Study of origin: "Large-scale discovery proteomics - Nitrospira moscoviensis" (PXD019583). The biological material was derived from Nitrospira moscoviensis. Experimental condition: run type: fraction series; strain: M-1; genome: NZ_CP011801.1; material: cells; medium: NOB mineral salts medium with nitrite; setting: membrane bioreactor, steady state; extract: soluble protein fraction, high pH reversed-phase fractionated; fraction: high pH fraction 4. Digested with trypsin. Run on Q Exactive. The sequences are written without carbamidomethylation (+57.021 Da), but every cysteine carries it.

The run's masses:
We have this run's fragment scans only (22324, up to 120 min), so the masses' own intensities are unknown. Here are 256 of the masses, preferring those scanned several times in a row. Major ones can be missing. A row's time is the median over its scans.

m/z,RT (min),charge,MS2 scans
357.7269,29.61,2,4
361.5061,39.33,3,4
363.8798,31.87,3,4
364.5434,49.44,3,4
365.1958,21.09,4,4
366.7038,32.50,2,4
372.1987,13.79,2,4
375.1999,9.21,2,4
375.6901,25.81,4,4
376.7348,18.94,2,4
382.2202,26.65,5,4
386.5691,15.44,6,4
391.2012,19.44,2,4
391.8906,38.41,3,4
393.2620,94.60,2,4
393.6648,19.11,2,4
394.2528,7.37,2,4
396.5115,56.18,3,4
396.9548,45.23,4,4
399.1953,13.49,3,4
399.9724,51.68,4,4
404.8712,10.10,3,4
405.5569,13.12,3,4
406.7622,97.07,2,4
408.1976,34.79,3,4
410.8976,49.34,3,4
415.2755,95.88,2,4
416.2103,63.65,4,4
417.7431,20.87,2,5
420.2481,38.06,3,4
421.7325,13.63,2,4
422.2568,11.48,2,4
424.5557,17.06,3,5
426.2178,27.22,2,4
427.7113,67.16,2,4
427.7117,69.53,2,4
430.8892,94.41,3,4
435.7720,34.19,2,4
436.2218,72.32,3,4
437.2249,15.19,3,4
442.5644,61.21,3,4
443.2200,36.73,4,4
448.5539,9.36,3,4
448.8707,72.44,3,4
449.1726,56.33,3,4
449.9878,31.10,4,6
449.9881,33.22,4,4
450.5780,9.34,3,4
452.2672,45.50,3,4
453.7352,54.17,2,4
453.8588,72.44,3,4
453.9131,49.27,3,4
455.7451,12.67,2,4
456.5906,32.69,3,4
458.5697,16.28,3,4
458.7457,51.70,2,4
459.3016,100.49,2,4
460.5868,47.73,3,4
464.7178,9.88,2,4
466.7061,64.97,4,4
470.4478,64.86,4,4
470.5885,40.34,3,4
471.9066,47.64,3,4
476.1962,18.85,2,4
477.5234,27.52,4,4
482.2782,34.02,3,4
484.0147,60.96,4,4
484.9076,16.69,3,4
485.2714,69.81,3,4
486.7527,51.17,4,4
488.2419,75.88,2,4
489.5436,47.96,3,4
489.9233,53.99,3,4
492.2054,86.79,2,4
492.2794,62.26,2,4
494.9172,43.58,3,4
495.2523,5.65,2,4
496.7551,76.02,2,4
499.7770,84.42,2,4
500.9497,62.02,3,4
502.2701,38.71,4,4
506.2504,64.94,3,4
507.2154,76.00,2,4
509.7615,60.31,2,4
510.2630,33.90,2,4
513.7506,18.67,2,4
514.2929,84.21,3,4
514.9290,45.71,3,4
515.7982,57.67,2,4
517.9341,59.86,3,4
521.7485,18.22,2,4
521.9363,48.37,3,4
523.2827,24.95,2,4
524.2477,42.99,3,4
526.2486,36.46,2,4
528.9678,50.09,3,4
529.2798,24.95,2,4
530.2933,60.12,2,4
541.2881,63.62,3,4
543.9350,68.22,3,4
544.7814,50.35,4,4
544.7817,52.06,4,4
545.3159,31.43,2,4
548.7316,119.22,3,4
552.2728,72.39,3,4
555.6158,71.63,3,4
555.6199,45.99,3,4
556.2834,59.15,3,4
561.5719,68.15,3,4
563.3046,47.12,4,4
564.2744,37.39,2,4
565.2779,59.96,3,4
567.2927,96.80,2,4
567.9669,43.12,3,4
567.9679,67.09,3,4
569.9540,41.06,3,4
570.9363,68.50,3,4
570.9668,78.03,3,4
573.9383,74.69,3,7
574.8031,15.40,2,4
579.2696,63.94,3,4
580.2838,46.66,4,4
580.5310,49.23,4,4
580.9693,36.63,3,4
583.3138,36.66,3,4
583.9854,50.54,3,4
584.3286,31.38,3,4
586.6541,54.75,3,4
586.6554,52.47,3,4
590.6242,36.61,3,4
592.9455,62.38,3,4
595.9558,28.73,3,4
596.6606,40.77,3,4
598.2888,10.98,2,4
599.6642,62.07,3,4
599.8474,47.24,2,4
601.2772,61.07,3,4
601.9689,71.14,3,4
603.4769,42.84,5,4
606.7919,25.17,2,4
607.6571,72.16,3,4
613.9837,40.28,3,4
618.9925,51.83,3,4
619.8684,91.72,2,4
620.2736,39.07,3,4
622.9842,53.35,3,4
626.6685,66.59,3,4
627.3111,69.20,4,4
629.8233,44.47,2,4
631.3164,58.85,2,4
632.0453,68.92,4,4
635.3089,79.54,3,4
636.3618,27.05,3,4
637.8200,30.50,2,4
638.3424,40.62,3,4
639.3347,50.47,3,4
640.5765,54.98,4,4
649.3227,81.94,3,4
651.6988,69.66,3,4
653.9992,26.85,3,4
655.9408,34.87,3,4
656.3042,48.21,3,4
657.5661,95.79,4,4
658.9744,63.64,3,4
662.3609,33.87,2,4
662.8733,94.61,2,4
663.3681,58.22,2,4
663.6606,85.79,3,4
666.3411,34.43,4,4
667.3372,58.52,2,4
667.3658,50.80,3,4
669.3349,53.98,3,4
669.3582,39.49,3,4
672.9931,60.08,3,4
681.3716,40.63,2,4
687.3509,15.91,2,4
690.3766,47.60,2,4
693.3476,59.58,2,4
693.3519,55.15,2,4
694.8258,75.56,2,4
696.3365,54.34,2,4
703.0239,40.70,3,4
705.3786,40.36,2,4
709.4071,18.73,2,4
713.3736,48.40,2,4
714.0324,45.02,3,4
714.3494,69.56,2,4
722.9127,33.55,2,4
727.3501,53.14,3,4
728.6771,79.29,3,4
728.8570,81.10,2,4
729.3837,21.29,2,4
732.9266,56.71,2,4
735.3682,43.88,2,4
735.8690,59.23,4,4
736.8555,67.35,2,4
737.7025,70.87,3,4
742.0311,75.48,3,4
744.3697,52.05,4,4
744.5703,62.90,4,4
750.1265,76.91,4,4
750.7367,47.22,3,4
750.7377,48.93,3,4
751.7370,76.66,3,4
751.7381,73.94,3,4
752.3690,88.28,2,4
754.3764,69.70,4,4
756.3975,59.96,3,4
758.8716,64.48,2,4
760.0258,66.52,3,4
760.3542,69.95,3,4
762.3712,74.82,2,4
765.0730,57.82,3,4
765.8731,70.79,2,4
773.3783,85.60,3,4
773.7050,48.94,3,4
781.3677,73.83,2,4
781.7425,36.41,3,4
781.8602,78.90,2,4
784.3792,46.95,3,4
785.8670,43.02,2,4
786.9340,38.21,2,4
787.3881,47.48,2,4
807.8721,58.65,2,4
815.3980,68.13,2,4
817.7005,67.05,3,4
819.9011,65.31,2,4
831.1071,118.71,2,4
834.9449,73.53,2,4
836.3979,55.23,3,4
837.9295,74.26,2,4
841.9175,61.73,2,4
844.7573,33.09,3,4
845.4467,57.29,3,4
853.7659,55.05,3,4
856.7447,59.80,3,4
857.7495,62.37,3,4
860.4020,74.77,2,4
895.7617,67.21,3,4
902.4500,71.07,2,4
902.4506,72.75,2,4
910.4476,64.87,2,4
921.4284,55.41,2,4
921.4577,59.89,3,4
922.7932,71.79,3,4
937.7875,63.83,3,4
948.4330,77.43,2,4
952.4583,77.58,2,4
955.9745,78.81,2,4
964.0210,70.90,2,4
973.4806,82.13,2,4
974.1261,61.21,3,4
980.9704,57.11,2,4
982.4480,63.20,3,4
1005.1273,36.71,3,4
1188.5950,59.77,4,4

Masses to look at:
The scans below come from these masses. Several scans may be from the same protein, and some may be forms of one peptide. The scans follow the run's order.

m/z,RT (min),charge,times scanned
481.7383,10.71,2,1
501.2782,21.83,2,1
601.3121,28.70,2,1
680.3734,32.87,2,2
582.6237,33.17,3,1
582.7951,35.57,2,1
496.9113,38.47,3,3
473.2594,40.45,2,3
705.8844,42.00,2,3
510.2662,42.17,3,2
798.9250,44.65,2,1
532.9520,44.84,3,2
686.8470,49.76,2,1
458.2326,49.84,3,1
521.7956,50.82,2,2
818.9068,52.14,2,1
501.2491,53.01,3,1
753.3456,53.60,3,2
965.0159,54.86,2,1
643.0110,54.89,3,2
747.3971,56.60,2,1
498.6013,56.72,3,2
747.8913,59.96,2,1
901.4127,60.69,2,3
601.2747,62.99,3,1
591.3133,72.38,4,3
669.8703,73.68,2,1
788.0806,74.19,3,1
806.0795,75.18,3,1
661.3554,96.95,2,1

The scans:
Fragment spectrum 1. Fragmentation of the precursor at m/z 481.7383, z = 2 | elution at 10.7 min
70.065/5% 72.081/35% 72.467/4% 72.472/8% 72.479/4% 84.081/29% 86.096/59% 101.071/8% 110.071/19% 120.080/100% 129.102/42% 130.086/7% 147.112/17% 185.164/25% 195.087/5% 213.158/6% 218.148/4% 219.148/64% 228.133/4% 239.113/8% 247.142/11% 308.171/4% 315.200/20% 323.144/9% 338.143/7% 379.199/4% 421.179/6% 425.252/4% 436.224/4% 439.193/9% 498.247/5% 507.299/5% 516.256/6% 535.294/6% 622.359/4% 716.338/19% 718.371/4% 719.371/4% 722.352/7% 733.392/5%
Assigned peaks: 147.112 [y1], 379.199 [y3], 516.256 [y4], 716.338 [y6], 247.142 [b2], 129.102 [y1-H2O], 130.086 [y1-NH3], 498.247 [y4-H2O], 219.148 [a2], 239.113 [internal-HT], 338.143 [internal-AEH], 439.193 [internal-AEHT], 72.081 [imm. V], 84.081 [imm. K-NH3], 110.071 [imm. H], 120.080 [imm. F]
Putative peptide: FVAEHTMK - firm
Source protein: UDP-glucose/GDP-mannose dehydrogenase family protein (NITMOv2_3370, A0A0K2GGL3)

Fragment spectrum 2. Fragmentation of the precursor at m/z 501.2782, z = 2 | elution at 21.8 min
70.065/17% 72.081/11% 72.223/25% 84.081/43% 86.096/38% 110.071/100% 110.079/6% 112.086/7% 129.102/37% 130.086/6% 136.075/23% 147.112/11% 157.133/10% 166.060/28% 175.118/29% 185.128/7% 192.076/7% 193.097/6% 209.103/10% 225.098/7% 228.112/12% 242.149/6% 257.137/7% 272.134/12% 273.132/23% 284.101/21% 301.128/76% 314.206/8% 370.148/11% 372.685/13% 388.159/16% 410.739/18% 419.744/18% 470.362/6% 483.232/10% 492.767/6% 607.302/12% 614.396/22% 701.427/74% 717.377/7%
Assigned peaks: 175.118 [y1], 614.396 [y5], 701.427 [y6], 419.744 [y7^2], 301.128 [b2], 388.159 [b3], 272.134 [y2-NH3], 410.739 [y7-H2O^2], 370.148 [b3-H2O], 483.232 [b4-H2O], 273.132 [a2], 492.767 [p-NH3^2], 225.098 [internal-HS], 314.206 [internal-SLI], 72.081 [imm. V], 86.096 [imm. L/I], 110.071 [imm. H], 112.086 [imm. R-NH3], 136.075 [imm. Y]
Putative peptide: YHSLIVNR - firm
Source protein: Aminodeoxychorismate synthase, subunit II (pabA, A0A0K2GDM0)

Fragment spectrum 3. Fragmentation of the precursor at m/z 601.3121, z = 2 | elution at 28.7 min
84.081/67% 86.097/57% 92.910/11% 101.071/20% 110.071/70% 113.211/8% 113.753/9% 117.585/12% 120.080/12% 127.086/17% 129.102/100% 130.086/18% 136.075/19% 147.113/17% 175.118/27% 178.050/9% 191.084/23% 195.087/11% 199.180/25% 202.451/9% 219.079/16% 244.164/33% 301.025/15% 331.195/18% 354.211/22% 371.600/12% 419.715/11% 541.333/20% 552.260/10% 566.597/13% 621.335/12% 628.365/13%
Assigned peaks: 147.113 [y1], 244.164 [y2], 331.195 [y3], 541.333 [y5], 628.365 [y6], 219.079 [b2], 129.102 [y1-H2O], 130.086 [y1-NH3], 191.084 [a2], 84.081 [imm. K-NH3], 86.097 [imm. L/I], 101.071 [imm. Q]
Putative peptide: M(+15.99)AQNLSPISPK - firm
Source protein: Uncharacterized protein (NITMOv2_4842, A0A0K2GJS9)

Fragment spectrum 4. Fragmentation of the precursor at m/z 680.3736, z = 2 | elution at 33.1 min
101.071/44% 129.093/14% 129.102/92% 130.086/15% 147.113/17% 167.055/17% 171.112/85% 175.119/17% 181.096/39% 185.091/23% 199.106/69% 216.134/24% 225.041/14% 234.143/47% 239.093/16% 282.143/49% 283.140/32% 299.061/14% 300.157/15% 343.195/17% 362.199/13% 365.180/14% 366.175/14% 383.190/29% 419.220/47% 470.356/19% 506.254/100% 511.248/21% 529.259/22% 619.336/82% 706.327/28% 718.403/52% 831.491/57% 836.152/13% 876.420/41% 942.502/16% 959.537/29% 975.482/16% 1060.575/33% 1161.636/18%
Assigned peaks: 147.113 [y1], 234.143 [y2], 362.199 [y3], 419.220 [y4], 506.254 [y5], 619.336 [y6], 718.403 [y7], 831.491 [y8], 959.537 [y9], 1060.575 [y10], 1161.636 [y11], 199.106 [b2], 300.157 [b3], 529.259 [b5], 129.102 [y1-H2O], 130.086 [y1-NH3], 216.134 [y2-H2O], 942.502 [y9-NH3], 181.096 [b2-H2O], 282.143 [b3-H2O], 383.190 [b4-H2O], 511.248 [b5-H2O], 171.112 [a2], 343.195 [internal-TQL], 101.071 [imm. Q]
Putative peptide: PTTTQLVISGQSK - firm
Source protein: ACT domain-containing protein (NITMOv2_2302, A0A0K2GCP3)

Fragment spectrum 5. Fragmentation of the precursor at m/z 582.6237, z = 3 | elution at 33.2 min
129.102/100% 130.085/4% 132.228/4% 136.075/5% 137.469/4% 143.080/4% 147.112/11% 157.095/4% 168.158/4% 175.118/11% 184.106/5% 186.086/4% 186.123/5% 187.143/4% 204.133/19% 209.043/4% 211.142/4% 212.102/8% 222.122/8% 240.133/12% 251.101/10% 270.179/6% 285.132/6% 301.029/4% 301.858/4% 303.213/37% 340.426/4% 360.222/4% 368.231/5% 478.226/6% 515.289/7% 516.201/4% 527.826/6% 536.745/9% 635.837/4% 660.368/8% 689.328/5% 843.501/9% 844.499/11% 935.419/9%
Assigned peaks: 147.112 [y1], 204.133 [y2], 360.222 [y4], 660.368 [y7], 935.419 [y9], 536.745 [y10^2], 129.102 [y1-H2O], 130.085 [y1-NH3], 186.123 [y2-H2O], 240.133 [b2-H2O], 270.179 [internal-GVL]
Putative peptide: EKGVLFHCDATQGVGK - good
Source protein: Cysteine desulfurase IscS (iscS, A0A0K2GIC1)

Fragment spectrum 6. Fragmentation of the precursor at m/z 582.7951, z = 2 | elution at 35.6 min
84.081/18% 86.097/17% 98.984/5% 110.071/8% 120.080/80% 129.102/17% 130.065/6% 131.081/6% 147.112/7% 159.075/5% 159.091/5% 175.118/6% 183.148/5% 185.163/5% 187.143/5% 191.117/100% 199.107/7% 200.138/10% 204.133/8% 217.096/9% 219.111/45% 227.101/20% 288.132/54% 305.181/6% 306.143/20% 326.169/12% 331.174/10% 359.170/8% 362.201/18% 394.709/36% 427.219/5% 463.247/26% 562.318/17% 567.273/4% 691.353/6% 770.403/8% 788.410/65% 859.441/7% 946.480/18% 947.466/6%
Assigned peaks: 147.112 [y1], 204.133 [y2], 305.181 [y3], 362.201 [y4], 463.247 [y5], 562.318 [y6], 691.353 [y7], 788.410 [y8], 394.709 [y8^2], 859.441 [y9], 946.480 [y10], 219.111 [b2], 306.143 [b3], 129.102 [y1-H2O], 770.403 [y8-H2O], 288.132 [b3-H2O], 359.170 [b4-H2O], 191.117 [a2], 131.081 [internal-SA-CO], 159.075 [internal-SA], 199.107 [internal-PE-CO], 227.101 [internal-PE], 326.169 [internal-PEV], 427.219 [internal-PEVT], 84.081 [imm. K-NH3], 120.080 [imm. F]
Putative peptide: AFSAPEVTGTGK - firm
Source protein: ACT domain-containing protein (NITMOv2_2302, A0A0K2GCP3)

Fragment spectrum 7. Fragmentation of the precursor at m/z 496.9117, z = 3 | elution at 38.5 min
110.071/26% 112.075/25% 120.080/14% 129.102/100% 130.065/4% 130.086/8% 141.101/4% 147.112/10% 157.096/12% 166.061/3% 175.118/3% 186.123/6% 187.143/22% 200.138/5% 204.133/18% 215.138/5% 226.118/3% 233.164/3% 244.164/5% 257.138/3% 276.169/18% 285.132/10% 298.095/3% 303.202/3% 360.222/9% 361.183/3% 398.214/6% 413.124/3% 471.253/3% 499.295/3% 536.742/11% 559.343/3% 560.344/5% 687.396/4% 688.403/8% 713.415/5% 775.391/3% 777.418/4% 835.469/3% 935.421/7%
Relative to scan 5, this peptide measures about 257.14 Da lighter. The peaks in common include that scan's y1, y2, y4, y9 and y10^2.
Assigned peaks: 147.112 [y1], 204.133 [y2], 303.202 [y3], 360.222 [y4], 775.391 [y8], 935.421 [y9], 536.742 [y10^2], 157.096 [b2], 130.086 [y1-NH3], 186.123 [y2-H2O], 471.253 [y5-NH3], 129.102 [a2], 257.138 [internal-FH-CO], 285.132 [internal-FH], 298.095 [internal-HC], 398.214 [internal-LFH], 413.124 [internal-HCD], 110.071 [imm. H], 120.080 [imm. F]
Putative peptide: GVLFHCDATQGVGK - firm
Source protein: Cysteine desulfurase IscS (iscS, A0A0K2GIC1)

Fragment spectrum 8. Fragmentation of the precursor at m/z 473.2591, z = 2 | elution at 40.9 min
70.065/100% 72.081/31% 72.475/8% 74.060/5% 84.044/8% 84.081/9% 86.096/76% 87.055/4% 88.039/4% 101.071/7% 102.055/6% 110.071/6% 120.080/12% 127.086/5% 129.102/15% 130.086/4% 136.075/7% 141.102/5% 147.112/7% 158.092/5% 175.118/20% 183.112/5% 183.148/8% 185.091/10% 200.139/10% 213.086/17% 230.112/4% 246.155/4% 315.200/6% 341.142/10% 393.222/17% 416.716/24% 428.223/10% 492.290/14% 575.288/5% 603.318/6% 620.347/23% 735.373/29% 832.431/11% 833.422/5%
Assigned peaks: 175.118 [y1], 246.155 [y2], 393.222 [y3], 492.290 [y4], 620.347 [y5], 735.373 [y6], 832.431 [y7], 416.716 [y7^2], 158.092 [y1-NH3], 603.318 [y5-NH3], 183.148 [a2], 185.091 [internal-PD-CO], 213.086 [internal-PD], 341.142 [internal-PDQ], 70.065 [imm. P], 72.081 [imm. V], 84.044 [imm. Q-NH3], 86.096 [imm. L/I], 88.039 [imm. D], 101.071 [imm. Q], 120.080 [imm. F]
Putative peptide: LPDQVFAR - firm
Source protein: Cytoskeleton protein RodZ-like C-terminal domain-containing protein (NITMOv2_3687, A0A0K2GGV8)

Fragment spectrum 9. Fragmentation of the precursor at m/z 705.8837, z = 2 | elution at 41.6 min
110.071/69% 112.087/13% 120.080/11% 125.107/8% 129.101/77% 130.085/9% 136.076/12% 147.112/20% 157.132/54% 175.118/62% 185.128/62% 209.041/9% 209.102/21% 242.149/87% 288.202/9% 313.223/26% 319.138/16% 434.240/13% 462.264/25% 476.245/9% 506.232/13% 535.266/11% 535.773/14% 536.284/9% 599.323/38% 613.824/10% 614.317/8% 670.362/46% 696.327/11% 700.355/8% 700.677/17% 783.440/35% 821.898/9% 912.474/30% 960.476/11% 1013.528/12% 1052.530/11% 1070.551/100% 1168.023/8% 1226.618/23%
Assigned peaks: 175.118 [y1], 288.202 [y2], 462.264 [y4], 599.323 [y5], 670.362 [y6], 783.440 [y7], 912.474 [y8], 1013.528 [y9], 1070.551 [y10], 535.773 [y10^2], 613.824 [y12^2], 185.128 [b2], 242.149 [b3], 1052.530 [y10-H2O], 157.132 [a2], 209.102 [internal-AH], 110.071 [imm. H], 112.087 [imm. R-NH3]
Putative peptide: ALGVGTELAHSSIR - firm
Source protein: Cysteine desulfurase IscS (iscS, A0A0K2GIC1)

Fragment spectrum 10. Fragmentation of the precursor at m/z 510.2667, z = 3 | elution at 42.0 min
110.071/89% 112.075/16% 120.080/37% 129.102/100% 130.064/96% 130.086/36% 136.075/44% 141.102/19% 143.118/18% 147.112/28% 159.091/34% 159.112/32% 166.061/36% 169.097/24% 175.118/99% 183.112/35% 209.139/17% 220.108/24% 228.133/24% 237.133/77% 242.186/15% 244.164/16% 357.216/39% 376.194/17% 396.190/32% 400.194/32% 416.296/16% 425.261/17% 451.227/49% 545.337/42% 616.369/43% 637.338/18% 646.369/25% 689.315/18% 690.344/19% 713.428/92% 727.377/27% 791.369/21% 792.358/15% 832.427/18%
Assigned peaks: 175.118 [y1], 416.296 [y3], 545.337 [y4], 616.369 [y5], 713.428 [y6], 357.216 [y6^2], 237.133 [b2], 400.194 [b3], 209.139 [a2], 141.102 [internal-PA-CO], 169.097 [internal-PA], 242.186 [internal-LK], 110.071 [imm. H], 136.075 [imm. Y], 159.091 [imm. W]
Putative peptide: VHYTWEPAELKR - firm
Source protein: UDP-glucose/GDP-mannose dehydrogenase family protein (NITMOv2_3370, A0A0K2GGL3)

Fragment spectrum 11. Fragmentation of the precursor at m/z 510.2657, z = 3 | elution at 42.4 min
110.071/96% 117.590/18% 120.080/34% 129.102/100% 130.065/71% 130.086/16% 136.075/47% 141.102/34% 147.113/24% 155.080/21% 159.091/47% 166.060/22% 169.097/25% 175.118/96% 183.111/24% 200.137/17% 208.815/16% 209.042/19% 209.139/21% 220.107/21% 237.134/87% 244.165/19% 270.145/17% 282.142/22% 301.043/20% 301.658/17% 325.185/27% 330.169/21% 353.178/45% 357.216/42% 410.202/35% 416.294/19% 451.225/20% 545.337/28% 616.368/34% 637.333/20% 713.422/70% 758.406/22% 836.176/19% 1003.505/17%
The same precursor as scan 10 and at about the same time. Recurring here: scan 10's b2, y1, y3, y4, y5, y6 and y6^2.
Assigned peaks: 175.118 [y1], 416.294 [y3], 545.337 [y4], 616.368 [y5], 713.422 [y6], 357.216 [y6^2], 237.134 [b2], 200.137 [y3-NH3^2], 209.139 [a2], 141.102 [internal-PA-CO], 169.097 [internal-PA], 110.071 [imm. H], 136.075 [imm. Y], 159.091 [imm. W]
Putative peptide: VHYTWEPAELKR - firm
Source protein: UDP-glucose/GDP-mannose dehydrogenase family protein (NITMOv2_3370, A0A0K2GGL3)

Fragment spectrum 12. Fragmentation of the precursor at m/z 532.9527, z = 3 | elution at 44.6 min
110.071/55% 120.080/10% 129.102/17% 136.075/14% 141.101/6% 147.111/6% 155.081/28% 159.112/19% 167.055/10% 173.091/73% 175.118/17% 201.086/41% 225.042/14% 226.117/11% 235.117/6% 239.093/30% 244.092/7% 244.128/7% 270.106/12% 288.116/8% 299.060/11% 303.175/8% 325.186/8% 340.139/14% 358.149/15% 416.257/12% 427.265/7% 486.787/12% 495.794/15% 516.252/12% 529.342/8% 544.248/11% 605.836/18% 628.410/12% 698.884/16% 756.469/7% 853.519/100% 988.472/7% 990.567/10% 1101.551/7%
Assigned peaks: 175.118 [y1], 303.175 [y3], 416.257 [y4], 529.342 [y5], 628.410 [y6], 756.469 [y7], 853.519 [y8], 427.265 [y8^2], 495.794 [y9^2], 605.836 [y11^2], 698.884 [y13^2], 201.086 [b2], 288.116 [b3], 270.106 [b3-H2O], 173.091 [a2], 226.117 [internal-PQ], 235.117 [internal-HP], 244.128 [internal-SVG], 325.186 [internal-PQV], 358.149 [internal-GYH], 110.071 [imm. H], 136.075 [imm. Y]
Putative peptide: AESVGYHPQVILAGR - firm
Source protein: UDP-glucose/GDP-mannose dehydrogenase family protein (NITMOv2_3370, A0A0K2GGL3)

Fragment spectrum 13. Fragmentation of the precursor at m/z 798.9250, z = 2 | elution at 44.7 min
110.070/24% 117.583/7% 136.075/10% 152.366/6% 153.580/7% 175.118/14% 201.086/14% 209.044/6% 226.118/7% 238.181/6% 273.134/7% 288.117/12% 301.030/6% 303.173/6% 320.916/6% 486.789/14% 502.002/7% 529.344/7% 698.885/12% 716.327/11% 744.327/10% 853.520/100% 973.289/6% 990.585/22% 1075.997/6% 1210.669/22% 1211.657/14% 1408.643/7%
Same neutral mass as scan 12, at another charge and at about the same time. The peaks in common include that scan's b2, b3, y1, y3, y5, y8 and y13^2.
Assigned peaks: 175.118 [y1], 303.173 [y3], 529.344 [y5], 853.520 [y8], 990.585 [y9], 1210.669 [y11], 698.885 [y13^2], 201.086 [b2], 288.117 [b3], 744.327 [b7], 226.118 [internal-PQ], 110.070 [imm. H], 136.075 [imm. Y]
Putative peptide: AESVGYHPQVILAGR - firm
Source protein: UDP-glucose/GDP-mannose dehydrogenase family protein (NITMOv2_3370, A0A0K2GGL3)

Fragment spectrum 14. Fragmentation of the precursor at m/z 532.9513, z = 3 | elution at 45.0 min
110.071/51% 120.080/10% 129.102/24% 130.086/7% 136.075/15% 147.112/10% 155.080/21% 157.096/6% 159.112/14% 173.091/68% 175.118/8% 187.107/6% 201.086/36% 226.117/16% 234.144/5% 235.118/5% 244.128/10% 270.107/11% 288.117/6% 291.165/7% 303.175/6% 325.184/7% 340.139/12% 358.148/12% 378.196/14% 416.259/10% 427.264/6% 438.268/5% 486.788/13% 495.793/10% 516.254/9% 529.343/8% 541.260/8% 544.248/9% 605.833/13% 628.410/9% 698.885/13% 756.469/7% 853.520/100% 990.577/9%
The same neutral mass as scan 13, in a different charge state and at about the same time. The peaks in common include that scan's b2, b3, y1, y3, y5, y8, y9 and y13^2.
Assigned peaks: 175.118 [y1], 303.175 [y3], 416.259 [y4], 529.343 [y5], 628.410 [y6], 756.469 [y7], 853.520 [y8], 427.264 [y8^2], 990.577 [y9], 495.793 [y9^2], 605.833 [y11^2], 698.885 [y13^2], 201.086 [b2], 288.117 [b3], 270.107 [b3-H2O], 173.091 [a2], 129.102 [internal-VG-CO], 157.096 [internal-VG], 159.112 [internal-SV-CO], 187.107 [internal-SV], 226.117 [internal-PQ], 235.118 [internal-HP], 244.128 [internal-SVG], 325.184 [internal-PQV], 358.148 [internal-GYH], 438.268 [internal-PQVI], 110.071 [imm. H], 136.075 [imm. Y]
Putative peptide: AESVGYHPQVILAGR - firm
Source protein: UDP-glucose/GDP-mannose dehydrogenase family protein (NITMOv2_3370, A0A0K2GGL3)

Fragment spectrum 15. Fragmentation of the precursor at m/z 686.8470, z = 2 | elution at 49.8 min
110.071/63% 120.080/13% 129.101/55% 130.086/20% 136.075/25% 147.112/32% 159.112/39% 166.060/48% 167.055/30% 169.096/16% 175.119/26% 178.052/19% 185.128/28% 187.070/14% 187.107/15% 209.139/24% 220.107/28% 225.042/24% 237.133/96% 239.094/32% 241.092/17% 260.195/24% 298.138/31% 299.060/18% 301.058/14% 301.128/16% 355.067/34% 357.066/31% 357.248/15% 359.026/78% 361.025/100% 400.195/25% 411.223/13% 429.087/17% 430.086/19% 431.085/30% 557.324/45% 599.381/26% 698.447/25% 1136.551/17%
Relative to scan 11, the neutral mass is about 156.10 Da lighter. The peaks in common include that scan's b2. Shifted by that mass: that scan's y3 to 260.195 (y2 here), y6 to 557.324 (y5 here).
Assigned peaks: 147.112 [y1], 260.195 [y2], 557.324 [y5], 1136.551 [y9], 237.133 [b2], 400.195 [b3], 129.101 [y1-H2O], 130.086 [y1-NH3], 209.139 [a2], 298.138 [internal-EPA], 411.223 [internal-PAEL], 110.071 [imm. H], 136.075 [imm. Y]
Putative peptide: VHYTWEPAELK - firm
Source protein: UDP-glucose/GDP-mannose dehydrogenase family protein (NITMOv2_3370, A0A0K2GGL3)

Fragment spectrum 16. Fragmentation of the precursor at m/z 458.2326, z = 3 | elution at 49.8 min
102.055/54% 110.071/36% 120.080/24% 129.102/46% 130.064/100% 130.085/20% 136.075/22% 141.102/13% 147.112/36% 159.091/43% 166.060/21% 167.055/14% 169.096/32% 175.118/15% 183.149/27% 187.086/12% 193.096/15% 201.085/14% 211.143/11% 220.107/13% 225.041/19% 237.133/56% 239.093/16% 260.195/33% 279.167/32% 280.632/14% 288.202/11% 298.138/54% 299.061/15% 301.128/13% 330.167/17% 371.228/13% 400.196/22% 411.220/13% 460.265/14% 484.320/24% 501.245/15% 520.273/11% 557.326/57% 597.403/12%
The same neutral mass as scan 15, at another charge and at about the same time. The peaks in common include scan 15's b2, b3, y1, y2 and y5.
Assigned peaks: 147.112 [y1], 260.195 [y2], 557.326 [y5], 279.167 [y5^2], 237.133 [b2], 400.196 [b3], 501.245 [b4], 129.102 [y1-H2O], 130.085 [y1-NH3], 371.228 [y3-H2O], 298.138 [internal-EPA], 411.220 [internal-PAEL], 102.055 [imm. E], 110.071 [imm. H], 136.075 [imm. Y], 159.091 [imm. W]
Putative peptide: VHYTWEPAELK - firm
Source protein: UDP-glucose/GDP-mannose dehydrogenase family protein (NITMOv2_3370, A0A0K2GGL3)

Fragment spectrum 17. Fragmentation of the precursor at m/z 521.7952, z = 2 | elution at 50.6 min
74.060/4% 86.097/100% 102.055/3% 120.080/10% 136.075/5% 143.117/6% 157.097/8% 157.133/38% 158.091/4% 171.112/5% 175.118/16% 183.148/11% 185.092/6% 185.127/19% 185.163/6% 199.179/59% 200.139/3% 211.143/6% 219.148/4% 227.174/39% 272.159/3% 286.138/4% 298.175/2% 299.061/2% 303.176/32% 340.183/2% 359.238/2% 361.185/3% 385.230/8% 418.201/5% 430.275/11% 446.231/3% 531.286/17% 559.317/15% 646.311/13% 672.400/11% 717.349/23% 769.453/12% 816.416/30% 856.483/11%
Assigned peaks: 175.118 [y1], 303.176 [y3], 418.201 [y4], 531.286 [y5], 646.311 [y6], 717.349 [y7], 816.416 [y8], 227.174 [b2], 158.091 [y1-NH3], 199.179 [a2], 143.117 [internal-VA-CO], 171.112 [internal-VA], 286.138 [internal-VAD], 86.097 [imm. L/I]
Putative peptide: LLVADLDGAR - firm
Source protein: ACT domain-containing protein (NITMOv2_2302, A0A0K2GCP3)
Probably mixed in: AISPLEAAIR (2+, m/z 520.81): 185.127 [b2], 272.159 [b3], 359.238 [y3], 430.275 [y4], 559.317 [y5], 672.400 [y6], 769.453 [y7], 856.483 [y8]

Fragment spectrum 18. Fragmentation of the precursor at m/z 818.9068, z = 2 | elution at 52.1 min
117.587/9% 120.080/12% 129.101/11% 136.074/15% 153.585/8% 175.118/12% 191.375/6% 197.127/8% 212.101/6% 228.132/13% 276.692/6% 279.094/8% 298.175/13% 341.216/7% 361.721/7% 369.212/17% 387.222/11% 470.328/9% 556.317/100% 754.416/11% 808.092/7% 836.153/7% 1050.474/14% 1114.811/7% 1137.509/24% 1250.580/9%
Assigned peaks: 175.118 [y1], 556.317 [y6], 1050.474 [y10], 1137.509 [y11], 1250.580 [y12], 387.222 [b4], 197.127 [b2-H2O], 298.175 [b3-H2O], 369.212 [b4-H2O], 212.101 [internal-PGG], 228.132 [internal-GVA], 279.094 [internal-YD], 136.074 [imm. Y]
Putative peptide: ITTAISSEYDPGGVAR - good
Source protein: Uncharacterized protein (NITMOv2_4842, A0A0K2GJS9)

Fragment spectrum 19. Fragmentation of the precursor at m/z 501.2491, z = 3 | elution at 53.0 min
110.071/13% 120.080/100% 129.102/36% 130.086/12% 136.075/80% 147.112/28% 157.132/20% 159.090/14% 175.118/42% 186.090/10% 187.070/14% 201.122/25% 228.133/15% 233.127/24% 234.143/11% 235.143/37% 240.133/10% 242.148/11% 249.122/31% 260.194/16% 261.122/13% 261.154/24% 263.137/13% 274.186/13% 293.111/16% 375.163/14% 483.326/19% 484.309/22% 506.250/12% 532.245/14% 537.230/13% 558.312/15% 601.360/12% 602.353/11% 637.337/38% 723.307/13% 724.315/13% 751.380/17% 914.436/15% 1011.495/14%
Assigned peaks: 175.118 [y1], 637.337 [y5], 751.380 [y6], 914.436 [y7], 1011.495 [y8], 506.250 [y8^2], 263.137 [b2], 235.143 [a2], 375.163 [internal-PYN], 110.071 [imm. H], 136.075 [imm. Y]
Putative peptide: VYEVPYNPLHDR - firm
Source protein: Adenosine 5'-phosphosulfate reductase (cysH, A0A0K2G739)

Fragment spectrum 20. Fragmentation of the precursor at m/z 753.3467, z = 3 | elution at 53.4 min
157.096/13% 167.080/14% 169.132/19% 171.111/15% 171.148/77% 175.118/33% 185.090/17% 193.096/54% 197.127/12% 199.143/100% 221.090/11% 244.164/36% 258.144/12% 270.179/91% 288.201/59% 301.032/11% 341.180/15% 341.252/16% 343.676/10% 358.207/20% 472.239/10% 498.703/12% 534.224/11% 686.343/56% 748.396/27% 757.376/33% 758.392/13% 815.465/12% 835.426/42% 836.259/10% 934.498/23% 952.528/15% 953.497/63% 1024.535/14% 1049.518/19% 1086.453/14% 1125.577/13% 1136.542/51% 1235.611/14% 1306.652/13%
Assigned peaks: 175.118 [y1], 288.201 [y2], 686.343 [y6], 343.676 [y6^2], 757.376 [y7], 953.497 [y9], 1024.535 [y10], 1125.577 [y11], 221.090 [b2], 193.096 [a2], 258.144 [internal-SIG]
Putative peptide: GYPSIGCTHCTAPVAPGEDLR - good
Source protein: Adenosine 5'-phosphosulfate reductase (cysH, A0A0K2G739)
Probably mixed in: VVAVSDVSGGIYNPK (2+, m/z 752.90): 199.143 [b2], 244.164 [y2], 270.179 [b3], 358.207 [y3], 748.396 [y7], 835.426 [y8], 934.498 [y9], 1049.518 [y10], 1235.611 [y12], 1306.652 [y13]

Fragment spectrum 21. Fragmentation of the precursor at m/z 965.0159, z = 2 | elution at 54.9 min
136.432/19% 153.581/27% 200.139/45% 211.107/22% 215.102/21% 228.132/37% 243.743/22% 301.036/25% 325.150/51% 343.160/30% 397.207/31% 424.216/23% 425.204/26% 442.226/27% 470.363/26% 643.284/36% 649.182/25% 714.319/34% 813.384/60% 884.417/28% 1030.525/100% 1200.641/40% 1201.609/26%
Assigned peaks: 1030.525 [y10], 1200.641 [y12], 228.132 [b2], 343.160 [b3], 442.226 [b4], 211.107 [b2-NH3], 325.150 [b3-H2O], 424.216 [b4-H2O], 425.204 [b4-NH3], 200.139 [a2], 215.102 [internal-VD]
Putative peptide: QVDVVSVAVPTSGHYAVAK at M+2 - good
Source protein: Putative Oxidoreductase, Gfo/Idh/MocA family (NITMOv2_3534, A0A0K2GG66)

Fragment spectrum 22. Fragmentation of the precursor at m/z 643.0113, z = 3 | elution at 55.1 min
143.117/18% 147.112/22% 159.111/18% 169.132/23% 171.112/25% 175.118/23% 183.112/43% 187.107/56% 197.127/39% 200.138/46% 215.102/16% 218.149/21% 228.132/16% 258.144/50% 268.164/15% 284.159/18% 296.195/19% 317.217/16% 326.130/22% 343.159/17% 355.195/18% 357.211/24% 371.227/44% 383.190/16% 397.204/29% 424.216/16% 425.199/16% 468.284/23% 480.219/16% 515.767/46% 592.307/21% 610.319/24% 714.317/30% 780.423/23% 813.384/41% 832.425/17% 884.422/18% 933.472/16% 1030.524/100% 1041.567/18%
Assigned peaks: 147.112 [y1], 218.149 [y2], 317.217 [y3], 159.111 [y3^2], 832.425 [y8], 933.472 [y9], 1030.524 [y10], 515.767 [y10^2], 228.132 [b2], 343.159 [b3], 371.227 [y4-NH3], 592.307 [y12-NH3^2], 326.130 [b3-NH3], 424.216 [b4-H2O], 425.199 [b4-NH3], 610.319 [b6-H2O], 780.423 [b8-H2O], 200.138 [a2], 143.117 [internal-VA-CO], 169.132 [internal-VP-CO], 171.112 [internal-VA], 187.107 [internal-VS], 197.127 [internal-VP], 215.102 [internal-VD], 258.144 [internal-SVA], 268.164 [internal-AVP], 357.211 [internal-VSVA], 480.219 [internal-PTSGH]
Putative peptide: QVDVVSVAVPTSGHYAVAK - good
Source protein: Putative Oxidoreductase, Gfo/Idh/MocA family (NITMOv2_3534, A0A0K2GG66)

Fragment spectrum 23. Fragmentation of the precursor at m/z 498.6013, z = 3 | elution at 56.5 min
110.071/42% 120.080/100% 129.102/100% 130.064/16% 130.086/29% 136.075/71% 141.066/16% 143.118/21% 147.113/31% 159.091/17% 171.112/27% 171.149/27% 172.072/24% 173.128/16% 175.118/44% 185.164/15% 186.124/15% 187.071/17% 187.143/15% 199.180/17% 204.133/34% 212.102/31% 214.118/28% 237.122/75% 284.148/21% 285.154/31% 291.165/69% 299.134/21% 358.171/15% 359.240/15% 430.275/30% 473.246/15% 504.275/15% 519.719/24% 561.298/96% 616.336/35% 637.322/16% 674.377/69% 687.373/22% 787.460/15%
Assigned peaks: 147.113 [y1], 204.133 [y2], 291.165 [y3], 504.275 [y5], 561.298 [y6], 674.377 [y7], 787.460 [y8], 214.118 [b2], 285.154 [b3], 129.102 [y1-H2O], 130.086 [y1-NH3], 186.124 [a2], 358.171 [internal-GNVS], 136.075 [imm. Y]
Putative peptide: VNATGYTILGNVSGK - firm
Source protein: Nitrogen regulatory protein P-II (NITMOv2_3003, A0A0K2GEN6)

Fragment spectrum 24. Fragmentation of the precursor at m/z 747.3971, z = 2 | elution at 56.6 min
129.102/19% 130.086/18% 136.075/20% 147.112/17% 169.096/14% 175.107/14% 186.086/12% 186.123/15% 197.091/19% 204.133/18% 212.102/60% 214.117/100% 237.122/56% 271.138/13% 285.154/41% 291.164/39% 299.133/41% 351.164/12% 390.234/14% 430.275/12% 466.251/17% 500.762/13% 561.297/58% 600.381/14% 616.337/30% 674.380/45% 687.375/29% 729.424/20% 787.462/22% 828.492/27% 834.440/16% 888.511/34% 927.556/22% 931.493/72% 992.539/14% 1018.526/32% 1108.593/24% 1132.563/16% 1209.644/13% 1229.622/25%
The same neutral mass as scan 23, at another charge and at about the same time. The peaks in common include that scan's b2, b3, y1, y2, y3, y6, y7 and y8.
Assigned peaks: 147.112 [y1], 204.133 [y2], 291.164 [y3], 390.234 [y4], 561.297 [y6], 674.380 [y7], 787.462 [y8], 888.511 [y9], 1108.593 [y11], 1209.644 [y12], 214.117 [b2], 285.154 [b3], 129.102 [y1-H2O], 130.086 [y1-NH3], 197.091 [b2-NH3], 186.123 [a2], 186.086 [internal-NA], 271.138 [internal-GNV], 136.075 [imm. Y]
Putative peptide: VNATGYTILGNVSGK - firm
Source protein: Nitrogen regulatory protein P-II (NITMOv2_3003, A0A0K2GEN6)
Probably mixed in: STDAEEKPTTAAIVVESLRPK (3+, m/z 748.07): 600.381 [y5], 729.424 [y6], 828.492 [y7], 927.556 [y8]

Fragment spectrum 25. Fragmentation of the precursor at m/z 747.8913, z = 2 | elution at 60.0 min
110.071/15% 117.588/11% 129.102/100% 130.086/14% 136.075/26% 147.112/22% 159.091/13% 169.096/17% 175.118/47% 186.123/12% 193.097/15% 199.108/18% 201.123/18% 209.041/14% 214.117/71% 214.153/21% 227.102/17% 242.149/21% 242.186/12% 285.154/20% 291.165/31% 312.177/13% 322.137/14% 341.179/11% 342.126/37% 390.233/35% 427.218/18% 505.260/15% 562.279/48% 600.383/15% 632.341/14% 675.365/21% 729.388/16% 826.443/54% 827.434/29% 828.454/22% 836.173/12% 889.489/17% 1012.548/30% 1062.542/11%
Compared with scan 23, this peptide measures about 0.99 Da heavier. The peaks in common include that scan's b2, b3, y1 and y3. Moved by the same mass: that scan's y5 to 505.260, y6 to 562.279, y7 to 675.365.
Assigned peaks: 147.112 [y1], 291.165 [y3], 390.233 [y4], 505.260 [y5], 562.279 [y6], 675.365 [y7], 889.489 [y9], 214.117 [b2], 285.154 [b3], 129.102 [y1-H2O], 130.086 [y1-NH3], 186.123 [a2], 322.137 [internal-TGY], 136.075 [imm. Y]
Putative peptide: VNATGYTILGN(+0.98)VSGK - firm
Source protein: Nitrogen regulatory protein P-II (NITMOv2_3003, A0A0K2GEN6)

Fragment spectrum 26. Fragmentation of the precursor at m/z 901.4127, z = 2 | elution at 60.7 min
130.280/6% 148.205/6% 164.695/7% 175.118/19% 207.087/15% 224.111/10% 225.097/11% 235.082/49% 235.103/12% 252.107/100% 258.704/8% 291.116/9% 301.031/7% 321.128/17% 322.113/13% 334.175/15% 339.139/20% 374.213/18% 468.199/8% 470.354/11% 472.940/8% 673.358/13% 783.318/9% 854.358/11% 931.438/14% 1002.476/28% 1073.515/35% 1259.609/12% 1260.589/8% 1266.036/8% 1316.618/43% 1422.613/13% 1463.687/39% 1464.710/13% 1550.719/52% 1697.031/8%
Assigned peaks: 175.118 [y1], 374.213 [y3], 673.358 [y6], 931.438 [y8], 1002.476 [y9], 1073.515 [y10], 1259.609 [y11], 1316.618 [y12], 1463.687 [y13], 1550.719 [y14], 252.107 [b2], 339.139 [b3], 235.082 [b2-NH3], 321.128 [b3-H2O], 322.113 [b3-NH3], 468.199 [b4-H2O], 783.318 [b7-NH3], 854.358 [b8-NH3], 224.111 [a2], 207.087 [internal-HS-H2O], 225.097 [internal-HS]
Putative peptide: NHSFGWAAEEAVEQAR - firm
Source protein: Cysteine desulfurase IscS (iscS, A0A0K2GIC1)

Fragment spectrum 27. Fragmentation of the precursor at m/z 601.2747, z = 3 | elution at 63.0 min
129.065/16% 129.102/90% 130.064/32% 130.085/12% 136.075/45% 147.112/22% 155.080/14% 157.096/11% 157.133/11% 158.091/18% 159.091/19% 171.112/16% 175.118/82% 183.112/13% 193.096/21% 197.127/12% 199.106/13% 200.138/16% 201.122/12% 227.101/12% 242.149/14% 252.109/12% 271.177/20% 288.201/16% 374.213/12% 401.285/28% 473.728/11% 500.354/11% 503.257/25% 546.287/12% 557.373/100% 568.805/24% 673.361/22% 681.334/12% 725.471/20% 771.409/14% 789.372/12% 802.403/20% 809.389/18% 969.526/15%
Same neutral mass as scan 26, in a different charge state, but 2 min later. Recurring here: scan 26's b2, y1, y3 and y6.
Assigned peaks: 175.118 [y1], 374.213 [y3], 503.257 [y4], 673.361 [y6], 802.403 [y7], 252.109 [b2], 158.091 [y1-NH3], 159.091 [imm. W]
Putative peptide: NHSFGWAAEEAVEQAR - good
Source protein: Cysteine desulfurase IscS (iscS, A0A0K2GIC1)

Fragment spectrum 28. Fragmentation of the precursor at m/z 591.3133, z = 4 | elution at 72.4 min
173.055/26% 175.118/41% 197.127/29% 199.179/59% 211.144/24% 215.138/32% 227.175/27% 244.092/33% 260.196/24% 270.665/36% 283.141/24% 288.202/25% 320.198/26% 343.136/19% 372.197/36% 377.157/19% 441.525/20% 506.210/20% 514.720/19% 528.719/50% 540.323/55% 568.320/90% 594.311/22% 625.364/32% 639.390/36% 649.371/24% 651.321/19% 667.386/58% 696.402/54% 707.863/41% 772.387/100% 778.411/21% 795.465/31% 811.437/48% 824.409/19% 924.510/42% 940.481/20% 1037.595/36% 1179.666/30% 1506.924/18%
Assigned peaks: 260.196 [y2], 625.364 [y5], 696.402 [y6], 795.465 [y7], 924.510 [y8], 1037.595 [y9], 1179.666 [y11], 372.197 [b4], 568.320 [b6], 667.386 [b7], 811.437 [b9], 940.481 [b10], 649.371 [b7-H2O], 540.323 [a6], 639.390 [a7], 244.092 [internal-DGA]
Putative peptide: TGGRPVVSGEDGAAALEVAHEVLK - firm
Source protein: Putative Oxidoreductase, Gfo/Idh/MocA family (NITMOv2_3534, A0A0K2GG66)

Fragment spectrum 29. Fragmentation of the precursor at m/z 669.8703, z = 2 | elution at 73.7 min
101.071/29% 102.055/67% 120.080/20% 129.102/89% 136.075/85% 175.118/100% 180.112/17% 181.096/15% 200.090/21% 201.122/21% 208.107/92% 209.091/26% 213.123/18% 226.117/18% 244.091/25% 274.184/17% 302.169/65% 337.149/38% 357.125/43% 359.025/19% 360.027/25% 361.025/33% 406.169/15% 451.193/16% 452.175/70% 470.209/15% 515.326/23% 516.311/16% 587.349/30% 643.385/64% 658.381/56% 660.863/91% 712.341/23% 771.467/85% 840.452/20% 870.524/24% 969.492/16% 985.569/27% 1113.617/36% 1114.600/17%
Assigned peaks: 175.118 [y1], 516.311 [y4], 587.349 [y5], 658.381 [y6], 771.467 [y7], 870.524 [y8], 985.569 [y9], 1113.617 [y10], 226.117 [b2], 208.107 [b2-H2O], 209.091 [b2-NH3], 337.149 [b3-NH3], 451.193 [b4-H2O], 452.175 [b4-NH3], 101.071 [a1], 660.863 [p-H2O^2], 244.091 [internal-QD], 102.055 [imm. E]
Putative peptide: QPQDVLAAVIER - firm
Source protein: Adenosine 5'-phosphosulfate reductase (cysH, A0A0K2G739)

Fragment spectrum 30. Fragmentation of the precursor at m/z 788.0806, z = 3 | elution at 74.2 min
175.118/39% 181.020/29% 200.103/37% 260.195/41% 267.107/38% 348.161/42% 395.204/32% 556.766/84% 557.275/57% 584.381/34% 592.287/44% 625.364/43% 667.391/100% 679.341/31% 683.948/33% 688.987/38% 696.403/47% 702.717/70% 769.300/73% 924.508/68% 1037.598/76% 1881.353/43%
Same neutral mass as scan 28, in a different charge state, but 2 min later. Shared peaks include scan 28's b7, y2, y5, y6, y8 and y9.
Assigned peaks: 260.195 [y2], 625.364 [y5], 696.403 [y6], 924.508 [y8], 1037.598 [y9], 667.391 [b7], 556.766 [b12^2], 592.287 [b13^2], 200.103 [internal-GAA], 267.107 [internal-HE]
Putative peptide: TGGRPVVSGEDGAAALEVAHEVLK - good
Source protein: Putative Oxidoreductase, Gfo/Idh/MocA family (NITMOv2_3534, A0A0K2GG66)

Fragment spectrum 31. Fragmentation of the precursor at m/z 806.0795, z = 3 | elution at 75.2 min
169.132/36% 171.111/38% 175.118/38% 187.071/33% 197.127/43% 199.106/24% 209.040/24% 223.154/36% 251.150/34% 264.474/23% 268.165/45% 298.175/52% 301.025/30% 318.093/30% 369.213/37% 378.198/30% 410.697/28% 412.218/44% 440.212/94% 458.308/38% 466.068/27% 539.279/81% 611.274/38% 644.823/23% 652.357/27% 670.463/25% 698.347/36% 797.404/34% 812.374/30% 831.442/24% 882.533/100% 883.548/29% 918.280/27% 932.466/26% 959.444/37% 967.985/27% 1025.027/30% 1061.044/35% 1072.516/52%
Assigned peaks: 175.118 [y1], 458.308 [y4], 670.463 [y6], 882.533 [y8], 831.442 [y15^2], 932.466 [y17^2], 967.985 [y18^2], 199.106 [b2], 298.175 [b3], 369.213 [b4], 171.111 [a2], 268.165 [internal-PVA], 318.093 [internal-SDD]
Putative peptide: TPVALASDDLNGDQHPDLVVALR - good
Source protein: VCBS repeat-containing protein (NITMOv2_0365, A0A0K2G745)

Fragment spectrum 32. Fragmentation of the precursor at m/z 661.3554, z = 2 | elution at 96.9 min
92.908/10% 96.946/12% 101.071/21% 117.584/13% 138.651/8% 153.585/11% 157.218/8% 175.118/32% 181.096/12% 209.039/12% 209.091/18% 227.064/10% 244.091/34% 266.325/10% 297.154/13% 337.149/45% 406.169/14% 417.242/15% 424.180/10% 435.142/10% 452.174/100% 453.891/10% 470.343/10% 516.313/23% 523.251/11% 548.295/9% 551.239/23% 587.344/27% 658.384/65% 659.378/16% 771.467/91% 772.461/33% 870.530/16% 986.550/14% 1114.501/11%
Compared with scan 29, the neutral mass is about 17.03 Da lighter. Recurring here: that scan's y1, y4, y5, y6, y7 and y8. Shifted by that mass: scan 29's b2 to 209.091.
Assigned peaks: 175.118 [y1], 417.242 [y3], 516.313 [y4], 587.344 [y5], 658.384 [y6], 771.467 [y7], 870.530 [y8], 209.091 [b2], 337.149 [b3], 452.174 [b4], 551.239 [b5], 181.096 [a2], 424.180 [a4], 523.251 [a5], 244.091 [internal-QD], 101.071 [imm. Q]
Putative peptide: (-17.03)-QPQDVLAAVIER - firm
Source protein: Adenosine 5'-phosphosulfate reductase (cysH, A0A0K2G739)

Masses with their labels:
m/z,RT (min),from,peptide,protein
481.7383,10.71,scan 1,FVAEHTMK,UDP-glucose/GDP-mannose dehydrogenase family protein (A0A0K2GGL3)
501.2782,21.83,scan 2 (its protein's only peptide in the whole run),YHSLIVNR,pabA (rests on one peptide)
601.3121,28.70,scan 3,M(+15.99)AQNLSPISPK,Uncharacterized protein (A0A0K2GJS9)
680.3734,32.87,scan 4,PTTTQLVISGQSK,ACT domain-containing protein (A0A0K2GCP3)
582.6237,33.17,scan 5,EKGVLFHCDATQGVGK,iscS
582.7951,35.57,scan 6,AFSAPEVTGTGK,ACT domain-containing protein (A0A0K2GCP3)
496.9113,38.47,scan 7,GVLFHCDATQGVGK,iscS
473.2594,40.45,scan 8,LPDQVFAR,Cytoskeleton protein RodZ-like C-terminal domain-containing protein (A0A0K2GGV8)
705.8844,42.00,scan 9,ALGVGTELAHSSIR,iscS
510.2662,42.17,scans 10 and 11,VHYTWEPAELKR,UDP-glucose/GDP-mannose dehydrogenase family protein (A0A0K2GGL3)
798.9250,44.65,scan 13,AESVGYHPQVILAGR,UDP-glucose/GDP-mannose dehydrogenase family protein (A0A0K2GGL3)
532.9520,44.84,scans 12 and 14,AESVGYHPQVILAGR,UDP-glucose/GDP-mannose dehydrogenase family protein (A0A0K2GGL3)
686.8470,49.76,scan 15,VHYTWEPAELK,UDP-glucose/GDP-mannose dehydrogenase family protein (A0A0K2GGL3)
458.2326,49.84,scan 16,VHYTWEPAELK,UDP-glucose/GDP-mannose dehydrogenase family protein (A0A0K2GGL3)
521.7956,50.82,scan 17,LLVADLDGAR,ACT domain-containing protein (A0A0K2GCP3)
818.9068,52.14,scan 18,ITTAISSEYDPGGVAR,Uncharacterized protein (A0A0K2GJS9)
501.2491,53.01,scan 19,VYEVPYNPLHDR,cysH
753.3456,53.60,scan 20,GYPSIGCTHCTAPVAPGEDLR,cysH
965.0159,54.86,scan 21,QVDVVSVAVPTSGHYAVAK at M+2,"Putative Oxidoreductase, Gfo/Idh/MocA family (A0A0K2GG66)"
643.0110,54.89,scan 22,QVDVVSVAVPTSGHYAVAK,"Putative Oxidoreductase, Gfo/Idh/MocA family (A0A0K2GG66)"
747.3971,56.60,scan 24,VNATGYTILGNVSGK,Nitrogen regulatory protein P-II (A0A0K2GEN6)
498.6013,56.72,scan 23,VNATGYTILGNVSGK,Nitrogen regulatory protein P-II (A0A0K2GEN6)
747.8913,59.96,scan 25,VNATGYTILGN(+0.98)VSGK,Nitrogen regulatory protein P-II (A0A0K2GEN6)
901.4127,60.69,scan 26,NHSFGWAAEEAVEQAR,iscS
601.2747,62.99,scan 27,NHSFGWAAEEAVEQAR,iscS
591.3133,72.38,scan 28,TGGRPVVSGEDGAAALEVAHEVLK,"Putative Oxidoreductase, Gfo/Idh/MocA family (A0A0K2GG66)"
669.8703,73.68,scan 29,QPQDVLAAVIER,cysH
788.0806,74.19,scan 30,TGGRPVVSGEDGAAALEVAHEVLK,"Putative Oxidoreductase, Gfo/Idh/MocA family (A0A0K2GG66)"
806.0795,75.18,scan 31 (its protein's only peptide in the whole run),TPVALASDDLNGDQHPDLVVALR,VCBS repeat-containing protein (A0A0K2G745) (rests on one peptide)
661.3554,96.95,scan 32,(-17.03)-QPQDVLAAVIER,cysH

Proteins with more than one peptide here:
- Scans 1, 10, 11, 12, 13, 14, 15 and 16: 4 peptides of UDP-glucose/GDP-mannose dehydrogenase family protein (NITMOv2_3370, A0A0K2GGL3). These scans cover residues 64-75, 272-286 and 295-302 of its 431 residues.
- Scans 3 and 18: 2 peptides of Uncharacterized protein (NITMOv2_4842, A0A0K2GJS9). These scans cover residues 17-32 and 480-490 of its 490 residues.
- Scans 4, 6 and 17: 3 peptides of ACT domain-containing protein (NITMOv2_2302, A0A0K2GCP3). These scans cover residues 2-14, 34-45 and 48-57 of its 136 residues.
- Scans 5, 7, 9, 26 and 27: 4 peptides of Cysteine desulfurase IscS (iscS, A0A0K2GIC1). These scans cover residues 38-53, 171-186 and 342-355 of its 405 residues.
- Scans 19, 20, 29 and 32: 3 peptides of Adenosine 5'-phosphosulfate reductase (cysH, A0A0K2G739). These scans cover residues 24-35 and 189-221 of its 238 residues.
- Scans 21, 22, 28 and 30: 2 peptides of Putative Oxidoreductase, Gfo/Idh/MocA family (NITMOv2_3534, A0A0K2GG66). These scans cover residues 62-80 and 282-305 of its 317 residues.